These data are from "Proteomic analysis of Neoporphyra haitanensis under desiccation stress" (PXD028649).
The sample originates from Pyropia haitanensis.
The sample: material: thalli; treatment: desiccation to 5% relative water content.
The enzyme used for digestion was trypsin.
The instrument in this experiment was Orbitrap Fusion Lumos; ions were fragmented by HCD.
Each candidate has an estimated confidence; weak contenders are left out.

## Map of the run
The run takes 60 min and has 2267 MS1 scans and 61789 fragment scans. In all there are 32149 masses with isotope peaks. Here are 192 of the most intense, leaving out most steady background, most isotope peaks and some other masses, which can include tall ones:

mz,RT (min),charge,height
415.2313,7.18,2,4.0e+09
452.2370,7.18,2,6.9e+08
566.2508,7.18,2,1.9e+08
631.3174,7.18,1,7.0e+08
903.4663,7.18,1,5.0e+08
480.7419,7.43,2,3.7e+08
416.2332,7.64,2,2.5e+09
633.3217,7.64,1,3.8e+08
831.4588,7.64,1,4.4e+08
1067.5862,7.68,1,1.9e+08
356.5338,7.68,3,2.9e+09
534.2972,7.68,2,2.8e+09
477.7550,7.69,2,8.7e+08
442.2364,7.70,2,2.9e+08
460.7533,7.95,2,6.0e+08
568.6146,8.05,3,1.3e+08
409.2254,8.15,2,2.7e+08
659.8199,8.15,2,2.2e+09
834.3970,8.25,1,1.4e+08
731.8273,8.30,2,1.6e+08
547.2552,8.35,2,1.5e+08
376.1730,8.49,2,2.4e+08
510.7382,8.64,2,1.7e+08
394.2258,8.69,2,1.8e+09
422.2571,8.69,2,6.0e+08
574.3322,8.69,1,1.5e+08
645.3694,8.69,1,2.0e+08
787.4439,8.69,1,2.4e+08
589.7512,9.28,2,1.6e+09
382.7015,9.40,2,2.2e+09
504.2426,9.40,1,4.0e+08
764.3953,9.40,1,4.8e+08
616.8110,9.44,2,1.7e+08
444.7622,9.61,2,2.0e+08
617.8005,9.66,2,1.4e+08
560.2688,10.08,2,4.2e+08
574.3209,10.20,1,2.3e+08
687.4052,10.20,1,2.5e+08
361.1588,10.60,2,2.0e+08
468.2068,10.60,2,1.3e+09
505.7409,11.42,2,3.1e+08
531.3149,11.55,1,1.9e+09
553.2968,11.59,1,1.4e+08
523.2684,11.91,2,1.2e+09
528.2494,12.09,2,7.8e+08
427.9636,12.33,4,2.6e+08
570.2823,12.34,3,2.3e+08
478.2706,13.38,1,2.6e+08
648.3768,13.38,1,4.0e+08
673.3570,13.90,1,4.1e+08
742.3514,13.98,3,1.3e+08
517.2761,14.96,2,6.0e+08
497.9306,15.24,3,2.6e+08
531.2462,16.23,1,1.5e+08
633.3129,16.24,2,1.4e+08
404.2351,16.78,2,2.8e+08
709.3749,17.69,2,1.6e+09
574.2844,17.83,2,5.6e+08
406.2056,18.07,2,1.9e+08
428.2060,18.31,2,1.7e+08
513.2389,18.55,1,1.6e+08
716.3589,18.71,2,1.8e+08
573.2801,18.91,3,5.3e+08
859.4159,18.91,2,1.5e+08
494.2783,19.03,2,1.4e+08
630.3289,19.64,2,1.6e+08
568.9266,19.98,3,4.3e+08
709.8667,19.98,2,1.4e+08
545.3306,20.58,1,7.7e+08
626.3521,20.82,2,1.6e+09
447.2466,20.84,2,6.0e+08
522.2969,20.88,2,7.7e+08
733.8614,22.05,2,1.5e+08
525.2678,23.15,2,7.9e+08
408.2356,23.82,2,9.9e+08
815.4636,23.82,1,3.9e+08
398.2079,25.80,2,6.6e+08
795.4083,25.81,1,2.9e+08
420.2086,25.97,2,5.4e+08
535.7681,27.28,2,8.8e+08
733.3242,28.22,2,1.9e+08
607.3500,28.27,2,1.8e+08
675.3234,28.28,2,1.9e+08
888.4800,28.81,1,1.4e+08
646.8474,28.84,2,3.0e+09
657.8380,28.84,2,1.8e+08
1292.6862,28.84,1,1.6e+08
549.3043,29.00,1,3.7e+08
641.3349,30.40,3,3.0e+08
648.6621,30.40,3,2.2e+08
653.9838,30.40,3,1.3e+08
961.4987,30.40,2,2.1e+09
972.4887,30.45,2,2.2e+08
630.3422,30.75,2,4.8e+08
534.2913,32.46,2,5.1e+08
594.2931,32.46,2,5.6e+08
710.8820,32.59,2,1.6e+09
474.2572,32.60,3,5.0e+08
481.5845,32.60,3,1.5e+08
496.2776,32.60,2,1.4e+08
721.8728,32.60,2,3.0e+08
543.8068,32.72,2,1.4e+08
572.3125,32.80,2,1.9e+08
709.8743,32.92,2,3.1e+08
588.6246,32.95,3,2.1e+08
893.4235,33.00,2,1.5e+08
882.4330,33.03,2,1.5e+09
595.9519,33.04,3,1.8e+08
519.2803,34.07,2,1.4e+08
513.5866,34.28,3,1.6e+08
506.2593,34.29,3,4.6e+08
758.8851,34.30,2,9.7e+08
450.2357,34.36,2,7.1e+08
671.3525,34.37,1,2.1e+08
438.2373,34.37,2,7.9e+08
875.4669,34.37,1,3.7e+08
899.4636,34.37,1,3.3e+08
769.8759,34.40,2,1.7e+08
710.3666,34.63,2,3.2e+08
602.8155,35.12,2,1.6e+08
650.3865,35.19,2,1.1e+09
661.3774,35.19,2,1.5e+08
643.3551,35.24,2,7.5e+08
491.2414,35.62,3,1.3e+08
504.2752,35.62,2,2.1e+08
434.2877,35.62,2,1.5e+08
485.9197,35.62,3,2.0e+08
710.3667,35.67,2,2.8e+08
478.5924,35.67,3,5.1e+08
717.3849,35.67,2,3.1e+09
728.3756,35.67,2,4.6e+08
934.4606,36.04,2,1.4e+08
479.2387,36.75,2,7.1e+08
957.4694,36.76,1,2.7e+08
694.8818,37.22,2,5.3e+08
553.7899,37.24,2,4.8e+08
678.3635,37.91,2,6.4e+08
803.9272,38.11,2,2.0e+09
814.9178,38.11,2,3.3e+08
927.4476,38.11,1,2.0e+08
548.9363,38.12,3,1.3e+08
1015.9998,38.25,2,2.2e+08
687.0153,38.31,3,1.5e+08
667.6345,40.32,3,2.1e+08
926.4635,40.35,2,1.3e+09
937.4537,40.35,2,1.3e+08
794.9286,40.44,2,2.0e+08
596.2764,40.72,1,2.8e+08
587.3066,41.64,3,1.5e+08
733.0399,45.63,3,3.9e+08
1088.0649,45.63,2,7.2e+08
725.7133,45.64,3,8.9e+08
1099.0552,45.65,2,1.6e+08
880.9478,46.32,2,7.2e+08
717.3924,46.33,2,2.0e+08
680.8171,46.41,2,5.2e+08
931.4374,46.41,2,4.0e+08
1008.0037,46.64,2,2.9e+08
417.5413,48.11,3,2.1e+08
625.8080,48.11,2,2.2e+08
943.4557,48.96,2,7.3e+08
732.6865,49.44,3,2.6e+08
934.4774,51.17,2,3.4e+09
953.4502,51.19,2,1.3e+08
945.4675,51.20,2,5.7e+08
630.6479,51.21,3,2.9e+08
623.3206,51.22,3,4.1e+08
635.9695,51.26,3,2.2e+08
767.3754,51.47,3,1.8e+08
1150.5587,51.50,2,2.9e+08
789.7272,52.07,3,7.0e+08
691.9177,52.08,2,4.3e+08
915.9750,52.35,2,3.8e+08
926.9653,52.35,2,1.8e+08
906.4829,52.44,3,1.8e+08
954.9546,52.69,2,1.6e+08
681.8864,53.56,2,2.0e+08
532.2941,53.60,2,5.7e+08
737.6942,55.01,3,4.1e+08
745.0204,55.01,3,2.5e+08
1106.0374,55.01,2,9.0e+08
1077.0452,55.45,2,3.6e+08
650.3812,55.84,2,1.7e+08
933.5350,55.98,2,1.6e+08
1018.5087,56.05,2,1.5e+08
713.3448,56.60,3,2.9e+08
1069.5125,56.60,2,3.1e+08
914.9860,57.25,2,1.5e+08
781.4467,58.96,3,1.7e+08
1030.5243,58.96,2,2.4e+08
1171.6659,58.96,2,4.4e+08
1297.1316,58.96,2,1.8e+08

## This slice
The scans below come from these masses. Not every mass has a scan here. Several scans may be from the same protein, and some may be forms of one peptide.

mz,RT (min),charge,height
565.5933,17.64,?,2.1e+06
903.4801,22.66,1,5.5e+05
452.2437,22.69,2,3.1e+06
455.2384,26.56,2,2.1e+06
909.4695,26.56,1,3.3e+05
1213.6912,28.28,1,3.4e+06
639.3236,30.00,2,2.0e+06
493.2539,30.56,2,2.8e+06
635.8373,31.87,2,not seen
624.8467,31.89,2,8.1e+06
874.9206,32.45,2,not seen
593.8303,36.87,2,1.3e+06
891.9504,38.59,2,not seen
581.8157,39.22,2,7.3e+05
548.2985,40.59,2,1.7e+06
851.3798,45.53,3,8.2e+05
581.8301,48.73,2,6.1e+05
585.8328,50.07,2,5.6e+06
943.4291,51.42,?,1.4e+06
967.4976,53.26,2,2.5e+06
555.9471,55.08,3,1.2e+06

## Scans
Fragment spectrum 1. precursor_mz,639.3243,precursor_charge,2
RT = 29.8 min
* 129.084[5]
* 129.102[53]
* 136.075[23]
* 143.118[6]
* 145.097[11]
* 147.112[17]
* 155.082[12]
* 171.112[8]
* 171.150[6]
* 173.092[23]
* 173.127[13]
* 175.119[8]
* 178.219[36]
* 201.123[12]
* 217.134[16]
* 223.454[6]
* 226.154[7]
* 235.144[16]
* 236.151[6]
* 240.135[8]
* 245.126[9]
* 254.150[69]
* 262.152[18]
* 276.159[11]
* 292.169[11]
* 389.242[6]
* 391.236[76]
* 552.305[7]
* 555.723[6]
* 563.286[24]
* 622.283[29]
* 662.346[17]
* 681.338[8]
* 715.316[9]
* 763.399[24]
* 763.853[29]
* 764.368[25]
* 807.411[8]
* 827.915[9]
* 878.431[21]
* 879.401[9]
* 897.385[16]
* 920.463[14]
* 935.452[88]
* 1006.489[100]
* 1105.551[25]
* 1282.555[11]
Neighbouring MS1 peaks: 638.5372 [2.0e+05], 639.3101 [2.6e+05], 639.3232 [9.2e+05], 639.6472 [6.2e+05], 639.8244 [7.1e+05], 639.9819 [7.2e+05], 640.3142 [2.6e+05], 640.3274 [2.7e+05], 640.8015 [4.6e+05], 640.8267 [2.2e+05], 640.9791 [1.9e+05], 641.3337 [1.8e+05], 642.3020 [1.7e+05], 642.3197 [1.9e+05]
Matched peaks:
| m/z | ion |
|---|---|
| 147.112 | y1 +K |
| 391.236 | y3 +PF |
| 563.286 | y5 +GD |
| 662.346 | y6 +V |
| 763.399 | y7 +T |
| 878.431 | y8 +D |
| 935.452 | y9 +G |
| 1006.489 | y10 +A |
| 1105.551 | y11 +V |
| 173.092 | b2 +AT |
| 129.102 | y1-18 |
| 155.082 | b2-18 |
| 254.150 | b3-18 |
| 145.097 | a2 |
| 143.118 | internal VA-28 |
| 171.112 | internal VA |
| 173.127 | internal TV-28 |
| 201.123 | internal TV |
Best hit: ATVAGDTVGDPFK
Match confidence: high
From: Uncharacterized protein (I4F81_002885, A0ACC3BQM9, Pyropia yezoensis)

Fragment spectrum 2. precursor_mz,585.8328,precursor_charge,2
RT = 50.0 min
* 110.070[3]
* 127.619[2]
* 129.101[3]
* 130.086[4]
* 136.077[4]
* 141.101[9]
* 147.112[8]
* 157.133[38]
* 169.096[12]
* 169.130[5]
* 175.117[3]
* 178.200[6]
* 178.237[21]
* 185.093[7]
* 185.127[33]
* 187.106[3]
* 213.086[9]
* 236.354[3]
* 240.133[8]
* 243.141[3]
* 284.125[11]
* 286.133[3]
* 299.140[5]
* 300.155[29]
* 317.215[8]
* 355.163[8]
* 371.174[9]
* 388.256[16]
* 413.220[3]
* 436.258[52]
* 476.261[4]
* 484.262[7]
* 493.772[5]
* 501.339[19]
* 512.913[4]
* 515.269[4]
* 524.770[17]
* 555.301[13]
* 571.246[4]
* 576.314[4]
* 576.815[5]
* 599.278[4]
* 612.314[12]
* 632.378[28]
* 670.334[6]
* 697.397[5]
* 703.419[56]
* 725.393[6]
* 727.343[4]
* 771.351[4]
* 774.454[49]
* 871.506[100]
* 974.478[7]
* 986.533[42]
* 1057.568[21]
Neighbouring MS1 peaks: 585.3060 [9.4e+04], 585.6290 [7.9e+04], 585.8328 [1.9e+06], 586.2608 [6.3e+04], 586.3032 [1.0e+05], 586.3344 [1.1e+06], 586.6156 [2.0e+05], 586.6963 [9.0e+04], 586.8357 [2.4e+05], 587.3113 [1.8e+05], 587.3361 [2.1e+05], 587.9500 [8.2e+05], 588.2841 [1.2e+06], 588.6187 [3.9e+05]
Matched peaks:
| m/z | ion |
|---|---|
| 147.112 | y1 +K |
| 317.215 | y3 +GI |
| 388.256 | y4 +A |
| 501.339 | y5 +L |
| 632.378 | y6 +M |
| 703.419 | y7 +A |
| 774.454 | y8 +A |
| 871.506 | y9 +P |
| 436.258 | y9(2+) |
| 986.533 | y10 +D |
| 493.772 | y10(2+) |
| 1057.568 | y11 +A |
| 185.127 | b2 +LA |
| 300.155 | b3 +D |
| 670.334 | b7 |
| 129.101 | y1-18 |
| 130.086 | y1-17 |
| 157.133 | a2 |
| 141.101 | internal PA-28 |
| 169.096 | internal PA |
| 185.093 | internal DP-28 |
| 213.086 | internal DP |
| 240.133 | internal PAA |
| 284.125 | internal ADP |
| 355.163 | internal ADPA |
| 371.174 | internal PAAM |
| 484.262 | internal PAAML |
Best hit: LADPAAMLAGIK
Match confidence: high
From: Uncharacterized protein (I4F81_012578, A0ACC3CJH4, Pyropia yezoensis)

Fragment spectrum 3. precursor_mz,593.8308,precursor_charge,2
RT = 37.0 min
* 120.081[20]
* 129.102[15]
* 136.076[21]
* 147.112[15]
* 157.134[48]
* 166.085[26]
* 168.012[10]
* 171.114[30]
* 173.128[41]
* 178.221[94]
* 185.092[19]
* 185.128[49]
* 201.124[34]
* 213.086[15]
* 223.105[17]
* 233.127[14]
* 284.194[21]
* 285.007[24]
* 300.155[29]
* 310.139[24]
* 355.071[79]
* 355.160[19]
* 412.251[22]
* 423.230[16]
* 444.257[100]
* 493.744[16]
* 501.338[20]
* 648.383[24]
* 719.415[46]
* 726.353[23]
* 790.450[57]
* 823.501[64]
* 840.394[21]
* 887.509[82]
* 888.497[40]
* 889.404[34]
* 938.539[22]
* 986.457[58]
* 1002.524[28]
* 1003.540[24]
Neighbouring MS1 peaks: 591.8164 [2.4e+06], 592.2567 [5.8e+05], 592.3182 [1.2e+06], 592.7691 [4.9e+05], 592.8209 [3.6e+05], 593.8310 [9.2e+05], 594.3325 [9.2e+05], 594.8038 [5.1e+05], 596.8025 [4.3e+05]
Relative to scan 2, this peptide measures about 16.00 Da heavier. Shared peaks include scan 2's b2, b3, y1 and y5. Moved by the same mass, divided by the ion's charge: that scan's y6 to 648.383, y7 to 719.415, y8 to 790.450, y9 to 887.509, y9(2+) to 444.257.
Matched peaks:
| m/z | ion |
|---|---|
| 147.112 | y1 +K |
| 501.338 | y5 |
| 648.383 | y6 +M(ox) |
| 719.415 | y7 +A |
| 790.450 | y8 +A |
| 887.509 | y9 +P |
| 444.257 | y9(2+) |
| 1002.524 | y10 +D |
| 185.128 | b2 +LA |
| 300.155 | b3 +D |
| 129.102 | y1-18 |
| 823.501 | y9-64 |
| 157.134 | a2 |
| 355.160 | internal ADPA |
Best hit: LADPAAM(ox)LAGIK
Match confidence: high
From: Uncharacterized protein (I4F81_012578, A0ACC3CJH4, Pyropia yezoensis)

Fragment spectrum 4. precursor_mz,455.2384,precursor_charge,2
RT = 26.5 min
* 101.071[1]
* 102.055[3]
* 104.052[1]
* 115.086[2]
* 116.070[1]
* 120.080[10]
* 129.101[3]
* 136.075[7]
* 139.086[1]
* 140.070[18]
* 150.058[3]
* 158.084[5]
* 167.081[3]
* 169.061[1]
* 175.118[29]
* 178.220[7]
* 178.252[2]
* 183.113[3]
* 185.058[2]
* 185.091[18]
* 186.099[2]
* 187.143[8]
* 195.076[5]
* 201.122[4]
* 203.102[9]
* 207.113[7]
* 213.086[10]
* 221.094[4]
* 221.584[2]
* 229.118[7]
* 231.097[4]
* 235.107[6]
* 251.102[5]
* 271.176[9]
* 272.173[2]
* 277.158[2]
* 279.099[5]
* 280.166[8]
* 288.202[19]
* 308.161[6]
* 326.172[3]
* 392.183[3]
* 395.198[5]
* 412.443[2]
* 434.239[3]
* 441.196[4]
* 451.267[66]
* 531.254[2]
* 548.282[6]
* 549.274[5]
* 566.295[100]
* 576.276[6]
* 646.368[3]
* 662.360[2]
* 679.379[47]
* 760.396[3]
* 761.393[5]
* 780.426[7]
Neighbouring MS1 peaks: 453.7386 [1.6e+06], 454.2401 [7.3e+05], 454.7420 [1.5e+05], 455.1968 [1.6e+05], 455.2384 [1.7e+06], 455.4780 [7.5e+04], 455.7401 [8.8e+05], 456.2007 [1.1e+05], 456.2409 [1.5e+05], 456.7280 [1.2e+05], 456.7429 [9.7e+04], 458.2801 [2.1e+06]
Matched peaks:
| m/z | ion |
|---|---|
| 175.118 | y1 +R |
| 288.202 | y2 +L |
| 451.267 | y3 +Y |
| 566.295 | y4 +D |
| 679.379 | y5 +L |
| 780.426 | y6 +T |
| 231.097 | b2 +ET |
| 271.176 | y2-17 |
| 434.239 | y3-17 |
| 548.282 | y4-18 |
| 549.274 | y4-17 |
| 213.086 | b2-18 |
| 326.172 | b3-18 |
| 441.196 | b4-18 |
| 102.055 | a1 |
| 203.102 | a2 |
| 201.122 | internal LD-28 |
| 229.118 | internal LD |
| 251.102 | internal DY-28 |
| 279.099 | internal DY |
| 392.183 | internal LDY |
| 136.075 | imm. Y |
Best hit: ETLDYLR
Match confidence: high
From: Uncharacterized protein (I4F81_012578, A0ACC3CJH4, Pyropia yezoensis)

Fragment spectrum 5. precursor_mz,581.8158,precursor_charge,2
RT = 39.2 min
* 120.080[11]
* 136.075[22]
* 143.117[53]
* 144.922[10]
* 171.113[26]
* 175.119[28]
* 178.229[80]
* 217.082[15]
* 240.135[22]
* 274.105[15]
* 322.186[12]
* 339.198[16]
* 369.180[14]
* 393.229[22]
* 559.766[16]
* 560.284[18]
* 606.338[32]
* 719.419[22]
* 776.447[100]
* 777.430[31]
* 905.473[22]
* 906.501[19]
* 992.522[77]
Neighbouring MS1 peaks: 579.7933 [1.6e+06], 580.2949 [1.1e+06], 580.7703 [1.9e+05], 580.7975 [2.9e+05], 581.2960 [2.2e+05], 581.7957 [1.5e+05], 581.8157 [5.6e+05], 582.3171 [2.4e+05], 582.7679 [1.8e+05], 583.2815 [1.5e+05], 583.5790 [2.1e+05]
Matched peaks:
| m/z | ion |
|---|---|
| 175.119 | y1 +R |
| 322.186 | y2 +F |
| 393.229 | y3 +A |
| 606.338 | y5 +NV |
| 719.419 | y6 +L |
| 776.447 | y7 +G |
| 905.473 | y8 +E |
| 992.522 | y9 +S |
| 171.113 | b2 +GL |
| 240.135 | b3-18 |
| 369.180 | b4-18 |
| 143.117 | a2 |
| 217.082 | internal SE |
| 274.105 | internal SEG |
| 120.080 | imm. F |
Best hit: GLSEGLNVAFR
Match confidence: low
Competing matches: GISEGLNVAFR - low
From: Uncharacterized protein (I4F81_002885, A0ACC3BQM9, Pyropia yezoensis)

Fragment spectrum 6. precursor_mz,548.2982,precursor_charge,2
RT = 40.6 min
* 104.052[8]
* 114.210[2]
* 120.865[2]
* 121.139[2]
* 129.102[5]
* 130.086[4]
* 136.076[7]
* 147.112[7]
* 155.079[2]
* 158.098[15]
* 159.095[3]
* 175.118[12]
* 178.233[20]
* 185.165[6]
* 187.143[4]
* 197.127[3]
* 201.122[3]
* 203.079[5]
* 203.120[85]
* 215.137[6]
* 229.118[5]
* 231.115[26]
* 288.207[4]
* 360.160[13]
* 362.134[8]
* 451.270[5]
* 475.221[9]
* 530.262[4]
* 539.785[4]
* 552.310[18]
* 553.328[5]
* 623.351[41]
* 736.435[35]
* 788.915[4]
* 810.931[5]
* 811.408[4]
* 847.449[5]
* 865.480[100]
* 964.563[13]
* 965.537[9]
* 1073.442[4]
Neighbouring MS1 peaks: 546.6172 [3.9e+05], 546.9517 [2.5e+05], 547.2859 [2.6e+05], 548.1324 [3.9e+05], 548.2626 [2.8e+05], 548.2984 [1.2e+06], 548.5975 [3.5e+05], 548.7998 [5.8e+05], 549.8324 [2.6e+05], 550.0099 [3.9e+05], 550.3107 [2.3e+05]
Matched peaks:
| m/z | ion |
|---|---|
| 175.118 | y1 +R |
| 288.207 | y2 +I |
| 451.270 | y3 +Y |
| 552.310 | y4 +T |
| 623.351 | y5 +A |
| 736.435 | y6 +I |
| 865.480 | y7 +E |
| 964.563 | y8 +V |
| 231.115 | b2 +MV |
| 360.160 | b3 +E |
| 203.120 | a2 |
| 539.785 | precursor-17(2+) |
| 201.122 | internal VE-28 |
| 229.118 | internal VE |
| 104.052 | imm. M |
| 136.076 | imm. Y |
Best hit: MVEIATYIR
Match confidence: medium
Competing matches: MVELATYIR - very low
From: Uncharacterized protein (I4F81_002885, A0ACC3BQM9, Pyropia yezoensis)

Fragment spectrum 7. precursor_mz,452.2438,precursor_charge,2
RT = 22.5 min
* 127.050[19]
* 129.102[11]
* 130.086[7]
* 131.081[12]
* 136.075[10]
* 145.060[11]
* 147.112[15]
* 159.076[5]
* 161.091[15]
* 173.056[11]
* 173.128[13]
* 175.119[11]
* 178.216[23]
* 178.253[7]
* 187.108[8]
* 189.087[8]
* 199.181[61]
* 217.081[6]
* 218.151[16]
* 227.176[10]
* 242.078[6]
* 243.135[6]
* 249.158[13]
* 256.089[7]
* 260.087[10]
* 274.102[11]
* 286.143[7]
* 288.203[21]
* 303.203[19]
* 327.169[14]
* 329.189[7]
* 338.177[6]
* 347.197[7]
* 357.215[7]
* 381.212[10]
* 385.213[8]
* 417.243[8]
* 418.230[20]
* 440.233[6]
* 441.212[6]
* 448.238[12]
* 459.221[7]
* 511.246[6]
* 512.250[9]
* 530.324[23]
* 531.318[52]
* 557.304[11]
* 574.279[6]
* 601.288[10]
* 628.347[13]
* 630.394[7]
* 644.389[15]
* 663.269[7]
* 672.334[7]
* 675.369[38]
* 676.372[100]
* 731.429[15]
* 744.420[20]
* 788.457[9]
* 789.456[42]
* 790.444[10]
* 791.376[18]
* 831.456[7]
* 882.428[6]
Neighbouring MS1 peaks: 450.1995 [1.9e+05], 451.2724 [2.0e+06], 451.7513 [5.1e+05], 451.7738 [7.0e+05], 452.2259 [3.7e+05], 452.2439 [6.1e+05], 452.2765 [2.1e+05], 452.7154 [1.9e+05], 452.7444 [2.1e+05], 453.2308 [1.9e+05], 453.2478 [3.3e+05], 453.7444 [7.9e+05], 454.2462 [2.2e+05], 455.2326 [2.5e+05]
Matched peaks:
| m/z | ion |
|---|---|
| 147.112 | y1 +K |
| 303.203 | y3 +GV |
| 418.230 | y4 +D |
| 531.318 | y5 +I |
| 644.389 | y6 +L |
| 731.429 | y7 +S |
| 173.056 | b2 +GD |
| 260.087 | b3 +S |
| 601.288 | b6 +LID |
| 129.102 | y1-18 |
| 130.086 | y1-17 |
| 357.215 | y7-18(2+) |
| 242.078 | b3-18 |
| 145.060 | a2 |
Best hit: GDSLIDGVK
Match confidence: high
From: Uncharacterized protein (I4F81_012578, A0ACC3CJH4, Pyropia yezoensis)

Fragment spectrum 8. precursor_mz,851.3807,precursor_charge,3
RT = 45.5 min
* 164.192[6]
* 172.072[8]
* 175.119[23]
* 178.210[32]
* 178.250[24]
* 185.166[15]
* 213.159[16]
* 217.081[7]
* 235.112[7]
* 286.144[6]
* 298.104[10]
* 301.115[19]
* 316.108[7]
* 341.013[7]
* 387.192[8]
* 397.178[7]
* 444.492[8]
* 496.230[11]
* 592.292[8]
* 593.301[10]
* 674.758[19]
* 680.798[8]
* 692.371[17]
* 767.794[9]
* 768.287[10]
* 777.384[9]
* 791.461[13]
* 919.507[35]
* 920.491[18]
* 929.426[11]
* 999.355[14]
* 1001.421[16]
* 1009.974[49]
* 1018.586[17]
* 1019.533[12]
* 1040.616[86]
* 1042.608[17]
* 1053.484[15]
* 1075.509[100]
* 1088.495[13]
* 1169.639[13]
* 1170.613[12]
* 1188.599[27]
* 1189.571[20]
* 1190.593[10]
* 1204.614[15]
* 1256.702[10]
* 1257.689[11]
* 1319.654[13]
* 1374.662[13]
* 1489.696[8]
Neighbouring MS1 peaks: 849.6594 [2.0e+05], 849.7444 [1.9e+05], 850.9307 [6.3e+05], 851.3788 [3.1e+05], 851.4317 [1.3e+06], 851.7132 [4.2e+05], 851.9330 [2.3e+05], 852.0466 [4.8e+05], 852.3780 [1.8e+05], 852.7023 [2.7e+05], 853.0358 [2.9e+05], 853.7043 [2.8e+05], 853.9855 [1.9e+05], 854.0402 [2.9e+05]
Matched peaks: -
Best hit: no peptide assigned

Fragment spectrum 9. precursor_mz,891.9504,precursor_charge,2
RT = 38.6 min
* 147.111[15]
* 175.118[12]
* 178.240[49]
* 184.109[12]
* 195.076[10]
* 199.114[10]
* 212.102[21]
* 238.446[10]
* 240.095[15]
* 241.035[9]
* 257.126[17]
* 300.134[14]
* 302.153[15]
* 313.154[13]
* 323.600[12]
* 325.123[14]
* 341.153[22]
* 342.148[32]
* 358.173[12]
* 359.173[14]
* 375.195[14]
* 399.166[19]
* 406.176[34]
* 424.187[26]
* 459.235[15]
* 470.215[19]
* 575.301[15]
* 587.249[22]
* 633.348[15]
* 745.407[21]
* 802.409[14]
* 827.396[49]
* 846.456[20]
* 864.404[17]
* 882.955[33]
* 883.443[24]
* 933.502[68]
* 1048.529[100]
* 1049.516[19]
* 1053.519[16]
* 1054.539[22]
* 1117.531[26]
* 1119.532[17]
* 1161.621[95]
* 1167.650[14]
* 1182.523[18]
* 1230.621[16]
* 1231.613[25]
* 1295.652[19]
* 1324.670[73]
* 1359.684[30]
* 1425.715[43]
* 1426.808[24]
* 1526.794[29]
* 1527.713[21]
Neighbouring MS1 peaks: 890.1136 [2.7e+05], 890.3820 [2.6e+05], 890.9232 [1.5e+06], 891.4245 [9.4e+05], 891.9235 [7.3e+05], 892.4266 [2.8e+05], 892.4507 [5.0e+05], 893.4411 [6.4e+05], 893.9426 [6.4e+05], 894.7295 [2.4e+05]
Matched peaks:
| m/z | ion |
|---|---|
| 175.118 | y1 +R |
| 745.407 | y7 |
| 846.456 | y8 +T |
| 933.502 | y9 +S |
| 1048.529 | y10 +D |
| 1161.621 | y11 +L |
| 1324.670 | y12 +Y |
| 1425.715 | y13 +T |
| 1526.794 | y14 +T |
| 257.126 | b3 +QGA |
| 358.173 | b4 +T |
| 240.095 | b3-17 |
| 882.955 | precursor-18(2+) |
| 883.443 | precursor-17(2+) |
Best hit: QGATTYLDSTGVLSAE(me)R
Match confidence: low
From: Uncharacterized protein (I4F81_000072, A0ACC3BHV0, Pyropia yezoensis), if the peptide is right

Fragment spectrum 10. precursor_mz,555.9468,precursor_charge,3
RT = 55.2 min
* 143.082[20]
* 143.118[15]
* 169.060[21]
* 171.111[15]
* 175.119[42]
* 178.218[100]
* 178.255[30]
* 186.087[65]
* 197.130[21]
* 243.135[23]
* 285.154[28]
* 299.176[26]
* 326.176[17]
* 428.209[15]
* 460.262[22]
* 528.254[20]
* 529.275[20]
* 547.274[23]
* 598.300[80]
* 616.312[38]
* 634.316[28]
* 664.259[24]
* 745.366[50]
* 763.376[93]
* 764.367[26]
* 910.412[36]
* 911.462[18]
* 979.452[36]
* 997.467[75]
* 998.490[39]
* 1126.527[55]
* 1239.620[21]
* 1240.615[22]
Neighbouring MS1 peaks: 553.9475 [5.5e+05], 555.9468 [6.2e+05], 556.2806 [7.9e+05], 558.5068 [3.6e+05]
Matched peaks:
| m/z | ion |
|---|---|
| 175.119 | y1 +R |
| 529.275 | y5 |
| 616.312 | y6 +S |
| 763.376 | y7 +F |
| 997.467 | y9 +SF |
| 1126.527 | y10 +E |
| 1239.620 | y11 +I |
| 143.082 | b2 +AA |
| 299.176 | b4 +VG |
| 598.300 | y6-18 |
| 745.366 | y7-18 |
| 979.452 | y9-18 |
| 186.087 | internal GQ |
| 243.135 | internal IE |
| 285.154 | internal VGQ |
| 1240.615 | y11 isotope |
Best hit: AAVGQIESFFSS(-h2o)GLDR
Match confidence: medium
Competing matches: AAVGQIESFFSSGLD(-h2o)R - very low
From: a variant or close relative of Allophycocyanin subunit beta-18 (apcF, Q1XDS1, Pyropia yezoensis)

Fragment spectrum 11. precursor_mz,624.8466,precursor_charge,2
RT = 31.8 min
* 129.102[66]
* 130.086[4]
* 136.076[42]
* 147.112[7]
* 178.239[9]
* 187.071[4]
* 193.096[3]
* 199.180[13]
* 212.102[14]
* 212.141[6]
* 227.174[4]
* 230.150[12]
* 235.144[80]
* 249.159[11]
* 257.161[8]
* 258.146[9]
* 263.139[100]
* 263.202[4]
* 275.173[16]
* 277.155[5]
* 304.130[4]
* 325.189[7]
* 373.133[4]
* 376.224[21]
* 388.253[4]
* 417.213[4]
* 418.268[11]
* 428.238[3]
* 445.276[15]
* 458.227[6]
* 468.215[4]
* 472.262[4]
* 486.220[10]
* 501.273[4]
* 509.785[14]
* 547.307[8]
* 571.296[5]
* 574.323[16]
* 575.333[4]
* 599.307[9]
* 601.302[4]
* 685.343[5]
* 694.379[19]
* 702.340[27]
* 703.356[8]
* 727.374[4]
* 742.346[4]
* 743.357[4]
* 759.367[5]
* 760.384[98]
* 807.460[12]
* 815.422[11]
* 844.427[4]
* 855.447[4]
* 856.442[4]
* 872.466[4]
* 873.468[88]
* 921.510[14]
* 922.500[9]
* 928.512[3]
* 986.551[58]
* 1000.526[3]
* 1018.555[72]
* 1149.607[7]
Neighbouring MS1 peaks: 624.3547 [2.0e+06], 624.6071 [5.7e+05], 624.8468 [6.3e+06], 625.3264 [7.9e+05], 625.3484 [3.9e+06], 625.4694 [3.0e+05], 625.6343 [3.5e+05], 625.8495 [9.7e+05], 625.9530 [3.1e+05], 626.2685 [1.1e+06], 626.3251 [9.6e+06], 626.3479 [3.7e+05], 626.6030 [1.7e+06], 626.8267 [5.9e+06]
Matched peaks:
| m/z | ion |
|---|---|
| 147.112 | y1 +K |
| 275.173 | y2 +Q |
| 388.253 | y3 +I |
| 445.276 | y4 +G |
| 574.323 | y5 +E |
| 703.356 | y6 +E |
| 760.384 | y7 +G |
| 873.468 | y8 +I |
| 986.551 | y9 +I |
| 1149.607 | y10 +Y |
| 263.139 | b2 +VY |
| 376.224 | b3 +I |
| 129.102 | y1-18 |
| 130.086 | y1-17 |
| 257.161 | y2-18 |
| 258.146 | y2-17 |
| 685.343 | y6-18 |
| 743.357 | y7-17 |
| 855.447 | y8-18 |
| 856.442 | y8-17 |
| 428.238 | y8-18(2+) |
| 235.144 | a2 |
| 187.071 | internal GE |
| 199.180 | internal II-28 |
| 227.174 | internal II |
| 249.159 | internal YI-28 |
| 277.155 | internal YI |
| 373.133 | internal GEEG |
| 136.076 | imm. Y |
Best hit: VYIIGEEGIQK
Match confidence: high
From: Uncharacterized protein (I4F81_012578, A0ACC3CJH4, Pyropia yezoensis)

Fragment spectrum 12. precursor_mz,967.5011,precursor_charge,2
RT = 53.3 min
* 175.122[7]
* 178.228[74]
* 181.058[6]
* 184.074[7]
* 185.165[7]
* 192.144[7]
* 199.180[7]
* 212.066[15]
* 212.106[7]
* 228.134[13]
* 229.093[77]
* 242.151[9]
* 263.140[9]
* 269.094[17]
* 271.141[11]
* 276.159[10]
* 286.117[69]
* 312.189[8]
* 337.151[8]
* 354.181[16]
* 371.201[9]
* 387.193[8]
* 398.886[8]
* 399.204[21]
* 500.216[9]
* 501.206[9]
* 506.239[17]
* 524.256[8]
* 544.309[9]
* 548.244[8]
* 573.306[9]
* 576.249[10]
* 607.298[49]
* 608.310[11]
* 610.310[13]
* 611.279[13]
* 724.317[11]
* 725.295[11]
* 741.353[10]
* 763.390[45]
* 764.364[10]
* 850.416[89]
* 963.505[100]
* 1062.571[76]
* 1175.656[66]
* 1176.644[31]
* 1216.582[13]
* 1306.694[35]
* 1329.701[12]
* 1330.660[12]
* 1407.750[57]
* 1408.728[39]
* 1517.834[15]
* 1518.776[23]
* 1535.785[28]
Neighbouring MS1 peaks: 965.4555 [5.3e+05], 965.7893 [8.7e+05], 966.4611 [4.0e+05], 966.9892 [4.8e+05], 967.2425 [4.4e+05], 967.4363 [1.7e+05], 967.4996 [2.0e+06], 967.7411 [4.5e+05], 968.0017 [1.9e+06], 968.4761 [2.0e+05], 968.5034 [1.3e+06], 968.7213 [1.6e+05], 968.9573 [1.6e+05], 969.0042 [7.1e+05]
Matched peaks:
| m/z | ion |
|---|---|
| 276.159 | y2 +EK |
| 506.239 | y4 +TE |
| 607.298 | y5 +T |
| 763.390 | y7 +GV |
| 850.416 | y8 +S |
| 963.505 | y9 +L |
| 1062.571 | y10 +V |
| 1175.656 | y11 +L |
| 1306.694 | y12 +M |
| 1407.750 | y13 +T |
| 1535.785 | y14 +Q |
| 229.093 | b2 +NN |
| 286.117 | b3 +G |
| 399.204 | b4 +L |
| 387.193 | y3-18 |
| 1518.776 | y14-17 |
| 212.066 | b2-17 |
| 611.279 | b6-17 |
| 242.151 | internal LQ |
Best hit: NNGLQTMLVLSGVTTEEK
Match confidence: high
From: Uncharacterized protein (I4F81_012578, A0ACC3CJH4, Pyropia yezoensis)

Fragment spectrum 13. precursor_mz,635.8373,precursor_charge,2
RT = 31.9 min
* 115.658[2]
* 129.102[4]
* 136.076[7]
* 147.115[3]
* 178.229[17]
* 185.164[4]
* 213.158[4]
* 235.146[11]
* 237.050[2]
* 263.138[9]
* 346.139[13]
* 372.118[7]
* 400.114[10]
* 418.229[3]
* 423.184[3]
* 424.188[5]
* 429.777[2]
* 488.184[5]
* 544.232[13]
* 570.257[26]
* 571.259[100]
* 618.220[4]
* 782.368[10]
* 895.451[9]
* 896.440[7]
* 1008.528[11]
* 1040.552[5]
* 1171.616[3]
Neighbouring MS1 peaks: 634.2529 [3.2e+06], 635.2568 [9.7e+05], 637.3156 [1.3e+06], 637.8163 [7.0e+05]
Compared with scan 11, the neutral mass is about 21.98 Da heavier. Recurring here: scan 11's b2 and y1. Shifted by that mass: that scan's y7 to 782.368, y8 to 895.451, y9 to 1008.528.
Matched peaks:
| m/z | ion |
|---|---|
| 147.115 | y1 +K |
| 782.368 | y7 |
| 895.451 | y8 +I |
| 1008.528 | y9 +I |
| 1171.616 | y10 +Y |
| 263.138 | b2 +VY |
| 129.102 | y1-18 |
| 235.146 | a2 |
| 136.076 | imm. Y |
Best hit: VYIIGEEGIQK with a sodium ion in place of a proton (+21.982 Da) (unlocalised)
Match confidence: fairly high
From: Uncharacterized protein (I4F81_012578, A0ACC3CJH4, Pyropia yezoensis)

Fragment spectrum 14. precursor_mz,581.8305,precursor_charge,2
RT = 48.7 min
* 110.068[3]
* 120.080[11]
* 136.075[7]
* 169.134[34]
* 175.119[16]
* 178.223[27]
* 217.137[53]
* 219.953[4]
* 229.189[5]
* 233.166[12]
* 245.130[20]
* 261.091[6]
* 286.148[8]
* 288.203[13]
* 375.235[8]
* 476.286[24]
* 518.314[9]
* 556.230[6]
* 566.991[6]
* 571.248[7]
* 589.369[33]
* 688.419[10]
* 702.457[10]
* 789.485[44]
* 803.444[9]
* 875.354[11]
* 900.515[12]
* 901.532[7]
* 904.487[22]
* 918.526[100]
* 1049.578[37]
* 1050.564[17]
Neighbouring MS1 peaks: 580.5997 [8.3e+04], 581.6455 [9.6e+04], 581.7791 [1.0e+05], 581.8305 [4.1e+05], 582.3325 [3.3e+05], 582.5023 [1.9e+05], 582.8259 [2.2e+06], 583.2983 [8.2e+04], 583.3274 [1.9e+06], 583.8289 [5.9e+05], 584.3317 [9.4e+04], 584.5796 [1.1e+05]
Matched peaks:
| m/z | ion |
|---|---|
| 175.119 | y1 +R |
| 288.203 | y2 +L |
| 375.235 | y3 +S |
| 476.286 | y4 +T |
| 589.369 | y5 +L |
| 702.457 | y6 +L |
| 789.485 | y7 +S |
| 918.526 | y8 +E |
| 1049.578 | y9 +M |
| 245.130 | b2 +IM |
| 900.515 | y8-18 |
| 217.137 | a2 |
| 261.091 | internal ME |
Best hit: IMESLLTSLR
Match confidence: high
From: Uncharacterized protein (I4F81_002885, A0ACC3BQM9, Pyropia yezoensis)

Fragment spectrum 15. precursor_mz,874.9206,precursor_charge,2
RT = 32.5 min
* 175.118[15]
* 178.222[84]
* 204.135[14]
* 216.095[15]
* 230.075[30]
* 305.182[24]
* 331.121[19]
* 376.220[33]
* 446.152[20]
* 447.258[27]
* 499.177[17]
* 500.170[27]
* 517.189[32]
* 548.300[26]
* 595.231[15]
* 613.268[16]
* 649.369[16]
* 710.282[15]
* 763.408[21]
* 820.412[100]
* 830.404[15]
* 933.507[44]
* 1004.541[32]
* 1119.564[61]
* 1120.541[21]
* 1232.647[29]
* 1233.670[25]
Matched peaks:
| m/z | ion |
|---|---|
| 204.135 | y2 +GK |
| 305.182 | y3 +T |
| 376.220 | y4 +A |
| 447.258 | y5 +A |
| 548.300 | y6 +T |
| 763.408 | y8 +NT |
| 820.412 | y9 +G |
| 933.507 | y10 +L |
| 1004.541 | y11 +A |
| 1119.564 | y12 +D |
| 1232.647 | y13 +L |
| 230.075 | b2 +DN |
| 331.121 | b3 +T |
| 446.152 | b4 +D |
| 517.189 | b5 +A |
| 499.177 | b5-18 |
| 500.170 | b5-17 |
Best hit: DNTDALDALGNTTAATGK
Match confidence: high
From: Uncharacterized protein (I4F81_002885, A0ACC3BQM9, Pyropia yezoensis)

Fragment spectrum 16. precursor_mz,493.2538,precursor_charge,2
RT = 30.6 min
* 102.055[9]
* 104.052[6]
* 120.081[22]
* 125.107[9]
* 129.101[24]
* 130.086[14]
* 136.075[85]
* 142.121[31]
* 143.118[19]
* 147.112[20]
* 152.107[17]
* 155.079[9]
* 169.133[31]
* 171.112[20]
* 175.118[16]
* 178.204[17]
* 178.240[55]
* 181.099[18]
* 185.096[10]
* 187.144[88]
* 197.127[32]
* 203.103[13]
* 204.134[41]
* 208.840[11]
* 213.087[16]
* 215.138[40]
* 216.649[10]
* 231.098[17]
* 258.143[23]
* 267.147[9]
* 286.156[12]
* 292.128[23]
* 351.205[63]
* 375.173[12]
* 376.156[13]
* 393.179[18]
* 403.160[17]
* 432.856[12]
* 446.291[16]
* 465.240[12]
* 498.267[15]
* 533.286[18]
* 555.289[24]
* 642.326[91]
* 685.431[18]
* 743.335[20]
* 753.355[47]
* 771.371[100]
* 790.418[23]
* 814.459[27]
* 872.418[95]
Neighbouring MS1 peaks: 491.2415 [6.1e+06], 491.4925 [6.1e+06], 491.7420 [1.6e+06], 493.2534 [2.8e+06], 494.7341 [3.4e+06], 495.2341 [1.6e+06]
Matched peaks:
| m/z | ion |
|---|---|
| 147.112 | y1 +K |
| 204.134 | y2 +G |
| 351.205 | y3 +F |
| 498.267 | y4 +F |
| 555.289 | y5 +G |
| 642.326 | y6 +S |
| 771.371 | y7 +E |
| 872.418 | y8 +T |
| 215.138 | b2 +LT |
| 129.101 | y1-18 |
| 130.086 | y1-17 |
| 753.355 | y7-18 |
| 197.127 | b2-18 |
| 187.144 | a2 |
| 203.103 | internal TE-28 |
| 213.087 | internal TE-18 |
| 231.098 | internal TE |
| 292.128 | internal SGF |
| 102.055 | imm. E |
| 120.081 | imm. F |
Best hit: LTESGFFGK
Match confidence: high
From: Uncharacterized protein (I4F81_002885, A0ACC3BQM9, Pyropia yezoensis)

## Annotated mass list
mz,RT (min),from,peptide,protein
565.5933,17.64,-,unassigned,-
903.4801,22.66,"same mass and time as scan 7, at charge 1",GDSLIDGVK,Uncharacterized protein (A0ACC3CJH4)
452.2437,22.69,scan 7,GDSLIDGVK,Uncharacterized protein (A0ACC3CJH4)
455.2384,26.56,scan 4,ETLDYLR,Uncharacterized protein (A0ACC3CJH4)
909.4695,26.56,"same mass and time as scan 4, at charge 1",ETLDYLR,Uncharacterized protein (A0ACC3CJH4)
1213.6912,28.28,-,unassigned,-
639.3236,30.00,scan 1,ATVAGDTVGDPFK,Uncharacterized protein (A0ACC3BQM9)
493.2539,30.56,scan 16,LTESGFFGK,Uncharacterized protein (A0ACC3BQM9)
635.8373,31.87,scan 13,VYIIGEEGIQK with a sodium ion in place of a proton (+21.982 Da) (unlocalised),Uncharacterized protein (A0ACC3CJH4)
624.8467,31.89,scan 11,VYIIGEEGIQK,Uncharacterized protein (A0ACC3CJH4)
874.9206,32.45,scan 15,DNTDALDALGNTTAATGK,Uncharacterized protein (A0ACC3BQM9)
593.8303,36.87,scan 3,LADPAAM(ox)LAGIK,Uncharacterized protein (A0ACC3CJH4)
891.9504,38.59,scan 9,QGATTYLDSTGVLSAE(me)R (uncertain),"Uncharacterized protein (A0ACC3BHV0), if the peptide is right"
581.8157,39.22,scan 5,GLSEGLNVAFR (I or L uncertain),Uncharacterized protein (A0ACC3BQM9)
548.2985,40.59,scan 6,MVEIATYIR (I or L uncertain),Uncharacterized protein (A0ACC3BQM9)
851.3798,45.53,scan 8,unassigned,-
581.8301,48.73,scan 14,IMESLLTSLR,Uncharacterized protein (A0ACC3BQM9)
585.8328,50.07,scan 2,LADPAAMLAGIK,Uncharacterized protein (A0ACC3CJH4)
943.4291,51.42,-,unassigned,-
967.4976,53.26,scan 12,NNGLQTMLVLSGVTTEEK,Uncharacterized protein (A0ACC3CJH4)
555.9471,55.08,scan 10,AAVGQIESFFSS(-h2o)GLDR (site uncertain),a variant or close relative of apcF

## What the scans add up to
- Scans 1, 5, 6, 14, 15 and 16: 6 peptides of Uncharacterized protein (I4F81_002885, A0ACC3BQM9, Pyropia yezoensis). These scans cover residues 147-155, 224-234, 448-457, 667-684, 858-866 and 877-889 of its 1074 residues.
- Scans 2, 3, 4, 7, 11, 12 and 13: 5 peptides of Uncharacterized protein (I4F81_012578, A0ACC3CJH4, Pyropia yezoensis). These scans cover residues 221-232, 245-260, 320-330 and 471-488 of its 510 residues.